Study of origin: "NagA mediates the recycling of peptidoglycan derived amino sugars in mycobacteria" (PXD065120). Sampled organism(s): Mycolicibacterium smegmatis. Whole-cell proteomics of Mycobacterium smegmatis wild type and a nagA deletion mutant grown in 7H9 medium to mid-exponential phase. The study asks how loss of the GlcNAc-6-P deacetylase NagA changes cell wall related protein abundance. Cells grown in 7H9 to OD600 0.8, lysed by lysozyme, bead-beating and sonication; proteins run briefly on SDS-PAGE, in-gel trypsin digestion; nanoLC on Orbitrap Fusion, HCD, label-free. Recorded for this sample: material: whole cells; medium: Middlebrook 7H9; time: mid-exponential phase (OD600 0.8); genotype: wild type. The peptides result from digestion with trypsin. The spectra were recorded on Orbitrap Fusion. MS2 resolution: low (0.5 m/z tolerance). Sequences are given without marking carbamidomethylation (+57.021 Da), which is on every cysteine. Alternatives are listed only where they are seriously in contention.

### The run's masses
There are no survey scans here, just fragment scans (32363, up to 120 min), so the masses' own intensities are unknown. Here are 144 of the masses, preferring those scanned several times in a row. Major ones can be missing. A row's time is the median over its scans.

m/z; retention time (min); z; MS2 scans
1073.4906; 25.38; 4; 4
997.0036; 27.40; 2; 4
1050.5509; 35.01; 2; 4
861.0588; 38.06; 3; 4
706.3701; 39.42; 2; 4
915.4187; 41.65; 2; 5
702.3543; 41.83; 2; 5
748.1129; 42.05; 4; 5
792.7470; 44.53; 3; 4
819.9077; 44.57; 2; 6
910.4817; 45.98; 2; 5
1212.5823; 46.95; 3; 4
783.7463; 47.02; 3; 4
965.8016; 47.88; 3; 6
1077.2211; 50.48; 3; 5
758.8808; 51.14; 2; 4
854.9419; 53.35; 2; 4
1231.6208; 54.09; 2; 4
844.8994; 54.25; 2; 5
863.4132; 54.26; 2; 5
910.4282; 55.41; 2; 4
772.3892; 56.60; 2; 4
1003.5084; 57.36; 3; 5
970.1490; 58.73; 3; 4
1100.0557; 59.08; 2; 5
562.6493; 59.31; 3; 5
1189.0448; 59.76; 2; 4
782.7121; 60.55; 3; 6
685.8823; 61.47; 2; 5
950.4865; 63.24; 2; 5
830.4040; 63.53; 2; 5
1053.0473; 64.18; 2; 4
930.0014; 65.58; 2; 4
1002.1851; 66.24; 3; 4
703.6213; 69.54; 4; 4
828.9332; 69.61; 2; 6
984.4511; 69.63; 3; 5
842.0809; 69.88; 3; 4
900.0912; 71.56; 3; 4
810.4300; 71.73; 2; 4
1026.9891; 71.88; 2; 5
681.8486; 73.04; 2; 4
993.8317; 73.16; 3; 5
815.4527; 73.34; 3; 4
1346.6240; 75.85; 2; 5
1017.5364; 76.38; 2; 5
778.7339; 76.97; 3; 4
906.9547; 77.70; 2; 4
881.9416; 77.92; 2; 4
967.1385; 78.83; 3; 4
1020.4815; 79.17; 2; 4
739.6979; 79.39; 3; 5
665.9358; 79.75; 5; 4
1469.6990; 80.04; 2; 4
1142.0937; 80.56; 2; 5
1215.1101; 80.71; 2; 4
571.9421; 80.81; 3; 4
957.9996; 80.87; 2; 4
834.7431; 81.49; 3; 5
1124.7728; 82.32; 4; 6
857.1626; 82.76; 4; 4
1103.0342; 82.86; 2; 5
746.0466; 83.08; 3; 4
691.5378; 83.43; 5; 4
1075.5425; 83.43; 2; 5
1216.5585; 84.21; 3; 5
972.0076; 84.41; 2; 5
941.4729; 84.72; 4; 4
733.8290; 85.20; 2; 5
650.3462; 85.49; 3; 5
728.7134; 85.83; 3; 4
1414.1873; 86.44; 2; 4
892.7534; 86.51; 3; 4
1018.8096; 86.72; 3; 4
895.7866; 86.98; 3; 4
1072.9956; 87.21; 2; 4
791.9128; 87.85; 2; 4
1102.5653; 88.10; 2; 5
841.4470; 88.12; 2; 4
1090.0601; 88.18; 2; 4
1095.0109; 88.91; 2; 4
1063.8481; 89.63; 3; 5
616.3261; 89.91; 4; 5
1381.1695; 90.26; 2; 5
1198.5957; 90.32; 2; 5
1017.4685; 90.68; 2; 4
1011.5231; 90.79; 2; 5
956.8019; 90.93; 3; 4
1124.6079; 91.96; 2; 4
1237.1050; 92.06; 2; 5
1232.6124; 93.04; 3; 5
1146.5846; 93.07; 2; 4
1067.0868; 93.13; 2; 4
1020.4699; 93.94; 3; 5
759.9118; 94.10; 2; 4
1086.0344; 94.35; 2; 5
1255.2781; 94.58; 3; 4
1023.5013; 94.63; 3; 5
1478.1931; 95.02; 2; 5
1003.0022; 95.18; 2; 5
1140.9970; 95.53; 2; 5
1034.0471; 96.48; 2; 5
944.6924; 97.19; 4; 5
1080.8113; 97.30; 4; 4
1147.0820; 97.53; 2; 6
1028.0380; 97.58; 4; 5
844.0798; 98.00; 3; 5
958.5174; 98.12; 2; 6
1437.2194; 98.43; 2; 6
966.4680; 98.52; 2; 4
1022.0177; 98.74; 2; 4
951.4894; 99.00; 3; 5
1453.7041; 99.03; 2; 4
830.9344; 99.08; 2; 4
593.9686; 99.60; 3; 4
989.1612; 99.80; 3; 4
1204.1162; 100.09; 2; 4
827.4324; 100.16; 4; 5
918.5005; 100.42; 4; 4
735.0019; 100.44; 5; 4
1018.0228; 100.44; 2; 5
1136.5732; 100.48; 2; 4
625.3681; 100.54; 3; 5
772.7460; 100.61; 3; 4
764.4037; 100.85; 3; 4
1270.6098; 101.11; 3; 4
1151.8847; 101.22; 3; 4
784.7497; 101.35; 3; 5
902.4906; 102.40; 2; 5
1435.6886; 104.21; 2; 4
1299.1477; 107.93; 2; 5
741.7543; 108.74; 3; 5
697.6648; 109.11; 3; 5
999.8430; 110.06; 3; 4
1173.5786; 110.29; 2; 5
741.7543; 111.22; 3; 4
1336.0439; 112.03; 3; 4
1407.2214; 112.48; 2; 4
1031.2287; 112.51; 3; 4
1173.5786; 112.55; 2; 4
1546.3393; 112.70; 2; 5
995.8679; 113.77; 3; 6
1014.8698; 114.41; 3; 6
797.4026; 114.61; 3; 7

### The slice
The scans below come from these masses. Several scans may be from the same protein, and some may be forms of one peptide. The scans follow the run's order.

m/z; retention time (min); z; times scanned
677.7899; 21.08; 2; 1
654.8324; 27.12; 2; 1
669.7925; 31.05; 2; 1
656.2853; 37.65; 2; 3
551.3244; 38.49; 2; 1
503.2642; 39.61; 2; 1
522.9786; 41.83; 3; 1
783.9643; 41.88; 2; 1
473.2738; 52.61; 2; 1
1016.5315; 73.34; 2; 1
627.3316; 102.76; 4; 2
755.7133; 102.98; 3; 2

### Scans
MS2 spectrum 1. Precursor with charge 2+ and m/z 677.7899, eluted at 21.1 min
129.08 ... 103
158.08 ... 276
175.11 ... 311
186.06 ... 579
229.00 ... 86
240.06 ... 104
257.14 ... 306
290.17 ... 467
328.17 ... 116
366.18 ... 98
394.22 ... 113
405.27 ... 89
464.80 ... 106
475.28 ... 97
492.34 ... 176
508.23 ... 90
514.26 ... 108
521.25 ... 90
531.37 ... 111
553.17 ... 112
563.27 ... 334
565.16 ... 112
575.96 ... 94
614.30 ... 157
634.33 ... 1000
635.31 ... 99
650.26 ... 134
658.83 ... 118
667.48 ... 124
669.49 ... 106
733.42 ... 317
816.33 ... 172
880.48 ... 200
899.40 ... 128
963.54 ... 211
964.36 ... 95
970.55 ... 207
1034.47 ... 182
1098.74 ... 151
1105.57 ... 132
Best candidate: NAAAM[Oxidation]M[Oxidation]VAASDDR
Confidence in the match: 0.99
Competing matches: none
Source protein: Glycolate oxidase FAD-linked subunit (MSMEI_4909, I7FRG0)
Labelled peaks: 634.33 (y6); 186.06 (b2); 290.17 (y2); 563.27 (y5); 733.42 (y7); 175.11 (y1); 257.14 (b3); 158.08 (a2 or y1-NH3); 880.48 (y8); 492.34 (y4); 328.17 (b4); 514.26 (y9²⁺); 240.06 (b3-NH3); 635.31 (y6 iso1); 475.28 (b5); 405.27 (y3)

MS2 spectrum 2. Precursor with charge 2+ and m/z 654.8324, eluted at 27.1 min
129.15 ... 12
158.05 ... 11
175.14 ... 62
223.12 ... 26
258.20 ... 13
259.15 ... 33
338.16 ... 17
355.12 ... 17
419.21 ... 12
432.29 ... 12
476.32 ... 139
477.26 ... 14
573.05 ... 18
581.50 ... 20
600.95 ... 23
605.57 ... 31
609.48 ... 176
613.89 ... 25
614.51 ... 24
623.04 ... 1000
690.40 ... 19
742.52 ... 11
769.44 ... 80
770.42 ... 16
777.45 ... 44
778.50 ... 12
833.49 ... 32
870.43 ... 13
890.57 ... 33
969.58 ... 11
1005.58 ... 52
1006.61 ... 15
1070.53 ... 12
Best candidate: M[Oxidation]RDISVDTVTR
Confidence in the match: 0.99
Competing matches: none
Source protein: Glycolate oxidase FAD-linked subunit (MSMEI_4909, I7FRG0)
Labelled peaks: 476.32 (y4); 175.14 (y1); 777.45 (y7); 890.57 (y8); 259.15 (y2-NH3); 833.49 (b7); 477.26 (y4 iso1); 419.21 (b3); 778.50 (y7 iso1)

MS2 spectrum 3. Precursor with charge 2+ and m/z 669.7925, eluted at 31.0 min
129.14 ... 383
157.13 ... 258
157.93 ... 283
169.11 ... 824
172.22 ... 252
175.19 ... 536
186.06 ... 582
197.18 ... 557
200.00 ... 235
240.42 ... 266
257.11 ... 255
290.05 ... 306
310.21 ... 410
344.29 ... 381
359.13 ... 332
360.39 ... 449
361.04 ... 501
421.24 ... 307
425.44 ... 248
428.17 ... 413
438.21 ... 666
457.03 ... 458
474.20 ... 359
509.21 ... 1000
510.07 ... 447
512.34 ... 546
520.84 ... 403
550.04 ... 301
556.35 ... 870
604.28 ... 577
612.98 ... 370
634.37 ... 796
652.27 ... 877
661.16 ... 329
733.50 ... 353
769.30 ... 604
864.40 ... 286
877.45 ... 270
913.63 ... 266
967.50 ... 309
Against scan 1, the neutral mass is about 15.99 Da lighter. The peaks in common include that scan's b2, b3, y1, y2, y6 and y7. Moved by the same mass: scan 1's y8 to 864.40.
Best candidate: NAAAM[Oxidation]MVAASDDR
Confidence in the match: 0.90
Competing matches: NAAAMM[Oxidation]VAASDDR 0.05
Same sequence; the site is what is uncertain.
Source protein: Glycolate oxidase FAD-linked subunit (MSMEI_4909, I7FRG0)
Labelled peaks (first sequence): 169.11 (b2-NH3); 634.37 (y6); 186.06 (b2); 175.19 (y1); 310.21 (b4-H2O); 612.98 (y12²⁺); 733.50 (y7); 661.16 (precursor-H2O²⁺); 290.05 (y2); 864.40 (y8); 157.93 (a2 or y1-NH3); 157.13 (y1-H2O); 257.11 (b3)

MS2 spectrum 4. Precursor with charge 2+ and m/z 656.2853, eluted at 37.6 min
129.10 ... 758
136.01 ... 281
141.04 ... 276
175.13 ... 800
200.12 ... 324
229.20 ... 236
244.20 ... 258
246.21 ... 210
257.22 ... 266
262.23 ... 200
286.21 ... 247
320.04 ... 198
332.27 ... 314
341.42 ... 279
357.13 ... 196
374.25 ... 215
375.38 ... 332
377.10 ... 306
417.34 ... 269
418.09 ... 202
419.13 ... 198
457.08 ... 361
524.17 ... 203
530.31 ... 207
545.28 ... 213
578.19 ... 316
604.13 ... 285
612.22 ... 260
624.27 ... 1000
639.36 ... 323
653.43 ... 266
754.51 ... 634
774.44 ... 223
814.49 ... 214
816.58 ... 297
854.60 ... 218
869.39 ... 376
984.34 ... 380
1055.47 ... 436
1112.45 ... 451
Best candidate: GAAGADDTEFMAR
Confidence in the match: 0.99
Competing matches: none
Source protein: Glycolate oxidase FAD-linked subunit (MSMEI_4909, I7FRG0)
Labelled peaks: 175.13 (y1); 129.10 (b2); 754.51 (y6); 1112.45 (y10); 1055.47 (y9); 984.34 (y8); 869.39 (y7); 200.12 (b3); 377.10 (y3); 257.22 (b4); 653.43 (y5); 229.20 (a4 or y2-NH3); 246.21 (y2); 524.17 (y4)

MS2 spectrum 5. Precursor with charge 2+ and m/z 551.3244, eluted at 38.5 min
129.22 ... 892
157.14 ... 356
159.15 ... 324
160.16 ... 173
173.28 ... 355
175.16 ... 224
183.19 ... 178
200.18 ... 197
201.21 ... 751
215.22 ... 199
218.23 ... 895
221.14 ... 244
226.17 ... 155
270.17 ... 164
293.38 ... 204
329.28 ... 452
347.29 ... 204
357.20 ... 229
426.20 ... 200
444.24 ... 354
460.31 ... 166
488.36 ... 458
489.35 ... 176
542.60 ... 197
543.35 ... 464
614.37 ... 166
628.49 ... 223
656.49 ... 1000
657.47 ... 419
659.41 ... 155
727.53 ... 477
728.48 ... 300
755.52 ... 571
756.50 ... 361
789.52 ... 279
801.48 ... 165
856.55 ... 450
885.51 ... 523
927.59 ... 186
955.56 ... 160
Best candidate: RFAIPAVEAK
Confidence in the match: 0.99
Competing matches: none
Source protein: Glycolate oxidase FAD-linked subunit (MSMEI_4909, I7FRG0)
Labelled peaks: 656.49 (b6); 218.23 (y2); 129.22 (a1); 201.21 (y2-NH3); 755.52 (b7); 727.53 (y7); 488.36 (b4); 657.47 (b6 iso1); 756.50 (b7 iso1); 357.20 (b3-H2O); 628.49 (a6); 293.38 (b5²⁺); 347.29 (y3 or a3); 200.18 (y2-H2O); 542.60 (precursor-H2O²⁺); 927.59 (y9-H2O or a9); 489.35 (b4 iso1); 460.31 (a4); 614.37 (y6); 955.56 (b9)

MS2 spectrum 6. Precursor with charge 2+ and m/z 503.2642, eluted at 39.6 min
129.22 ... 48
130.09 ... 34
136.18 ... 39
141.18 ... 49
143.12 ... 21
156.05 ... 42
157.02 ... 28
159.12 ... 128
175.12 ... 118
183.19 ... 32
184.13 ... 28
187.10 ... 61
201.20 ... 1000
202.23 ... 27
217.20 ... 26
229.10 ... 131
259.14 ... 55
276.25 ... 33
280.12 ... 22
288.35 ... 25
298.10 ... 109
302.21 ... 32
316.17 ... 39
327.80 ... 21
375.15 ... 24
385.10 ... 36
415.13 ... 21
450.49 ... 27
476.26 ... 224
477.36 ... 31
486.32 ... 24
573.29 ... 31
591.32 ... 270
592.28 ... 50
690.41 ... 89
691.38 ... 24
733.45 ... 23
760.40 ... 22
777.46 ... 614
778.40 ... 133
Relative to scan 2, the neutral mass is about 303.14 Da lighter. Recurring here: scan 2's y1, y4 and y7.
Best candidate: DISVDTVTR
Confidence in the match: 0.99
Competing matches: none
Source protein: Glycolate oxidase FAD-linked subunit (MSMEI_4909, I7FRG0)
Labelled peaks: 201.20 (a2); 777.46 (y7); 591.32 (y5); 476.26 (y4); 778.40 (y7 iso1); 229.10 (b2); 175.12 (y1); 298.10 (b3-H2O); 690.41 (y6); 259.14 (y2-NH3); 592.28 (y5 iso1); 316.17 (b3); 276.25 (y2); 477.36 (y4 iso1); 573.29 (y5-H2O); 691.38 (y6 iso1); 375.15 (y3); 760.40 (y7-NH3); 415.13 (b4)

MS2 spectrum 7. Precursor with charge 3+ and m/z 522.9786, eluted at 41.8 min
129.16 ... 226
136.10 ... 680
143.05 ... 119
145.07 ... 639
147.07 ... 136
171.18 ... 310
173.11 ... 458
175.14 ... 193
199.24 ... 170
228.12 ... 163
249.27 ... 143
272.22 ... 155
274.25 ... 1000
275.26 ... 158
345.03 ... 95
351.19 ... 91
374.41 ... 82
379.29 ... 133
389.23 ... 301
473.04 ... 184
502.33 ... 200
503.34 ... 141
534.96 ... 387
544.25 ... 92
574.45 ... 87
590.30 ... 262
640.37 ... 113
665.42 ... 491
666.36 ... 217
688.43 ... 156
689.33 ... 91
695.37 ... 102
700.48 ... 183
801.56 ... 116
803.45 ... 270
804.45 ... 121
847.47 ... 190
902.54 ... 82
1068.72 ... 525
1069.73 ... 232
Best candidate: TAVVQPGLLNAEVKK
Confidence in the match: 0.99
Competing matches: none
Source protein: Glycolate oxidase FAD-linked subunit (MSMEI_4909, I7FRG0)
Labelled peaks: 145.07 (a2); 1068.72 (y10); 173.11 (b2); 534.96 (y10²⁺); 1069.73 (y10 iso1); 129.16 (y1-H2O); 275.26 (y2); 688.43 (y6); 272.22 (b3); 503.34 (y4); 147.07 (y1); 801.56 (y7); 345.03 (y6²⁺); 689.33 (y6 iso1); 574.45 (y5); 374.41 (y3)

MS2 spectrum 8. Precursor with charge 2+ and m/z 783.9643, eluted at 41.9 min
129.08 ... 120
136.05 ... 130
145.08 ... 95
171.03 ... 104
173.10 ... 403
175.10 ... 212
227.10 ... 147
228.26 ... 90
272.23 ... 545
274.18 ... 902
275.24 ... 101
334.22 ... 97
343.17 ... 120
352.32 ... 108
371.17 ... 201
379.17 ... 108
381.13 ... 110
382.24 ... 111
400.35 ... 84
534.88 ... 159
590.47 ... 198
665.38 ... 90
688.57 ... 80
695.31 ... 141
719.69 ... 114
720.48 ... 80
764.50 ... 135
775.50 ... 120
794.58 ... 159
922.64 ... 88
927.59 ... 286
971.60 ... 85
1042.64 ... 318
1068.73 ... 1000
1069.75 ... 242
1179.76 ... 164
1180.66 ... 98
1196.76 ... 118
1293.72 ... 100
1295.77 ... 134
The same neutral mass as scan 7, at another charge and at about the same time. The peaks in common include that scan's b2, b3, y2, y6, y10 and y10²⁺.
Best candidate: TAVVQPGLLNAEVKK
Confidence in the match: 0.99
Competing matches: none
Source protein: Glycolate oxidase FAD-linked subunit (MSMEI_4909, I7FRG0)
Labelled peaks: 1068.73 (y10); 272.23 (b3); 173.10 (b2); 1069.75 (y10 iso1); 371.17 (b4); 1179.76 (y11-NH3); 534.88 (y10²⁺); 1295.77 (y12); 343.17 (a4); 129.08 (y1-H2O); 1196.76 (y11); 275.24 (y2); 1180.66 (y11-NH3 iso1); 145.08 (a2); 971.60 (y9); 688.57 (y6)

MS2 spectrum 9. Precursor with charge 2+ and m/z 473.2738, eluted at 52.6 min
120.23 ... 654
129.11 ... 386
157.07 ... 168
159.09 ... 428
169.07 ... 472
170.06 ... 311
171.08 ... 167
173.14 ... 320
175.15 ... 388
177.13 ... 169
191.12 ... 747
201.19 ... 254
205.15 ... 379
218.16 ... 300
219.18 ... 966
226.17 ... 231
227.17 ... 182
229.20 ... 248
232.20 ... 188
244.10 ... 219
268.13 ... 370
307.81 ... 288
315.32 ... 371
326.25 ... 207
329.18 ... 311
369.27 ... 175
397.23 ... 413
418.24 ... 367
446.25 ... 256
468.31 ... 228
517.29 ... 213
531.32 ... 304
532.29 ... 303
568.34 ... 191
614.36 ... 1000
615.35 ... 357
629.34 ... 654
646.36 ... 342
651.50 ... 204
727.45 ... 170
Against scan 5, the neutral mass is about 156.10 Da lighter. Shared peaks include scan 5's y2, y6 and y7.
Best candidate: FAIPAVEAK
Confidence in the match: 0.99
Competing matches: none
Source protein: Glycolate oxidase FAD-linked subunit (MSMEI_4909, I7FRG0)
Labelled peaks: 614.36 (y6); 219.18 (b2); 191.12 (a2); 129.11 (y1-H2O); 615.35 (y6 iso1); 218.16 (y2); 307.81 (y6²⁺); 446.25 (y4); 201.19 (b2-H2O or y2-NH3); 517.29 (y5); 727.45 (y7)

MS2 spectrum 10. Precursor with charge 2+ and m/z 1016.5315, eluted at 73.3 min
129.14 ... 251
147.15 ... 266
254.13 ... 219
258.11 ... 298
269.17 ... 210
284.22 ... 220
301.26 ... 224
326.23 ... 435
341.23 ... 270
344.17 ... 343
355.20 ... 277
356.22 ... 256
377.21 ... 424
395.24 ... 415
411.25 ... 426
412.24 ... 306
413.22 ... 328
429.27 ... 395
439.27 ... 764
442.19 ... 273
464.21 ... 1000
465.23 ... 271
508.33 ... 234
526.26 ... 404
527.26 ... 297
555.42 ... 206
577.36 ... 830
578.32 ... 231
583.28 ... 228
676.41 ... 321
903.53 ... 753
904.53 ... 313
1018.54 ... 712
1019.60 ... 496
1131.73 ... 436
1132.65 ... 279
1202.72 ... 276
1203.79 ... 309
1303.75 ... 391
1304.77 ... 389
Best candidate: GAGTGLSGGATAIDGGLVLSTEK
Confidence in the match: 0.99
Competing matches: none
Source protein: Glycolate oxidase FAD-linked subunit (MSMEI_4909, I7FRG0)
Labelled peaks: 464.21 (y4); 577.36 (y5); 439.27 (b6-H2O); 903.53 (y9); 1018.54 (y10); 1019.60 (y10 iso1); 1131.73 (y11); 326.23 (b5-H2O); 377.21 (y3); 526.26 (b7-H2O); 429.27 (a6); 1303.75 (y13); 1304.77 (y13 iso1); 344.17 (b5); 676.41 (y6); 904.53 (y9 iso1); 258.11 (y2-H2O); 1132.65 (y11 iso1); 1202.72 (y12); 465.23 (y4 iso1); 147.15 (y1); 129.14 (b2 or y1-H2O); 578.32 (y5 iso1); 583.28 (b8-H2O); 269.17 (b4-H2O)

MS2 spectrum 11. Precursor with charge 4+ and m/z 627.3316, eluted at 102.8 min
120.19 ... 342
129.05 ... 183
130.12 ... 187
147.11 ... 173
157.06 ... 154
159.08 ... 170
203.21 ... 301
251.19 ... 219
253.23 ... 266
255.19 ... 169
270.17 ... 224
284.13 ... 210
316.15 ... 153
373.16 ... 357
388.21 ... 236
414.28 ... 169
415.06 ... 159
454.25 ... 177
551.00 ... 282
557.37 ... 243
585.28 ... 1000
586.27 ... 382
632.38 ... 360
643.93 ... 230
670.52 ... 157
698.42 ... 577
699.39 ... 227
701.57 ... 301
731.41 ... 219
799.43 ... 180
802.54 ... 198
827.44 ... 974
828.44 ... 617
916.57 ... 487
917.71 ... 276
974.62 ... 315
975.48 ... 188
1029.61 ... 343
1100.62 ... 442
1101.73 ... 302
Best candidate: IRPSMLEFMDSVAINAVEDKLK
Confidence in the match: 0.99
Competing matches: none
Source protein: Glycolate oxidase FAD-linked subunit (MSMEI_4909, I7FRG0)
Labelled peaks: 585.28 (b5); 827.44 (b7); 828.44 (b7 iso1); 698.42 (b6); 916.57 (y8); 1100.62 (y10); 586.27 (b5 iso1); 632.38 (y5); 1029.61 (y9); 120.19 (F immonium); 974.62 (b8); 1101.73 (y10 iso1); 701.57 (y13²⁺); 551.00 (y10²⁺); 917.71 (y8 iso1); 253.23 (b2-NH3); 557.37 (a5); 388.21 (y3); 643.93 (y12²⁺); 699.39 (b6 iso1); 270.17 (b2); 731.41 (y6); 802.54 (y7); 975.48 (b8 iso1); 130.12 (y1-NH3); 129.05 (y1-H2O); 799.43 (a7); 454.25 (b4); 147.11 (y1); 414.28 (b7²⁺)

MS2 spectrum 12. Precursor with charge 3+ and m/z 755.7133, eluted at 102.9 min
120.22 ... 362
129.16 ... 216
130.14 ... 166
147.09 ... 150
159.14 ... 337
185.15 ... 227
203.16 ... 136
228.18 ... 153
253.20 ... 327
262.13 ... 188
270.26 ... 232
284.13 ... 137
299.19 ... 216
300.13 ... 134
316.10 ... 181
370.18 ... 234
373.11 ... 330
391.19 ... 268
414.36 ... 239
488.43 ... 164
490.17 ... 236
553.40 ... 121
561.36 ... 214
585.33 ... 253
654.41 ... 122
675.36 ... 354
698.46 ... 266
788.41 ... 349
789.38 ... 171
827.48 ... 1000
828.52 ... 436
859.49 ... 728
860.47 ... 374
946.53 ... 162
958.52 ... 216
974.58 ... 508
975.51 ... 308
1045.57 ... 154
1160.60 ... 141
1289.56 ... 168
Compared with scan 11, this peptide measures about 241.18 Da lighter. Shared peaks include scan 11's b2, b5, b6, b7, b7²⁺, b8 and y1. Moved by the same mass: that scan's y5 to 391.19 (y3 here), y6 to 490.17 (y4 here), y7 to 561.36 (y5 here), y8 to 675.36 (y6 here), y9 to 788.41 (y7 here).
Best candidate: IRPSMLEFMDSVAINAVEDK
Confidence in the match: 0.99
Competing matches: none
Source protein: Glycolate oxidase FAD-linked subunit (MSMEI_4909, I7FRG0)
Labelled peaks: 827.48 (b7); 859.49 (y8); 974.58 (b8); 828.52 (b7 iso1); 860.47 (y8 iso1); 120.22 (F immonium); 675.36 (y6); 788.41 (y7); 253.20 (b2-NH3); 975.51 (b8 iso1); 391.19 (y3); 698.46 (b6); 585.33 (b5); 414.36 (b7²⁺); 490.17 (y4); 270.26 (b2); 129.16 (y1-H2O); 958.52 (y9); 561.36 (y5); 262.13 (y2); 789.38 (y7 iso1); 1289.56 (b11-H2O); 946.53 (a8); 1045.57 (y10); 147.09 (y1); 1160.60 (y11); 654.41 (b11²⁺); 553.40 (b9²⁺)

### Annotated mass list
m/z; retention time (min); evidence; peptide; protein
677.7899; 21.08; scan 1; NAAAM[Oxidation]M[Oxidation]VAASDDR; Glycolate oxidase FAD-linked subunit (I7FRG0)
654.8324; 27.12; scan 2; M[Oxidation]RDISVDTVTR; Glycolate oxidase FAD-linked subunit (I7FRG0)
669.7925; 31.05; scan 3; NAAAM[Oxidation]MVAASDDR (site uncertain); Glycolate oxidase FAD-linked subunit (I7FRG0)
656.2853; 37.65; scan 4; GAAGADDTEFMAR; Glycolate oxidase FAD-linked subunit (I7FRG0)
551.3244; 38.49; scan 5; RFAIPAVEAK; Glycolate oxidase FAD-linked subunit (I7FRG0)
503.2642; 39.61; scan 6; DISVDTVTR; Glycolate oxidase FAD-linked subunit (I7FRG0)
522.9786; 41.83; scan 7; TAVVQPGLLNAEVKK; Glycolate oxidase FAD-linked subunit (I7FRG0)
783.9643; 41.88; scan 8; TAVVQPGLLNAEVKK; Glycolate oxidase FAD-linked subunit (I7FRG0)
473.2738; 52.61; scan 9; FAIPAVEAK; Glycolate oxidase FAD-linked subunit (I7FRG0)
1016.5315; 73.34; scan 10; GAGTGLSGGATAIDGGLVLSTEK; Glycolate oxidase FAD-linked subunit (I7FRG0)
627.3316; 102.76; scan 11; IRPSMLEFMDSVAINAVEDKLK; Glycolate oxidase FAD-linked subunit (I7FRG0)
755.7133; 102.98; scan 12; IRPSMLEFMDSVAINAVEDK; Glycolate oxidase FAD-linked subunit (I7FRG0)

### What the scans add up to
- Scans 1, 2, 3, 4, 5, 6, 7, 8, 9, 10, 11 and 12: 10 peptides of Glycolate oxidase FAD-linked subunit (MSMEI_4909, I7FRG0). These scans cover residues 71-119, 243-264, 270-295 and 322-331 of its 455 residues.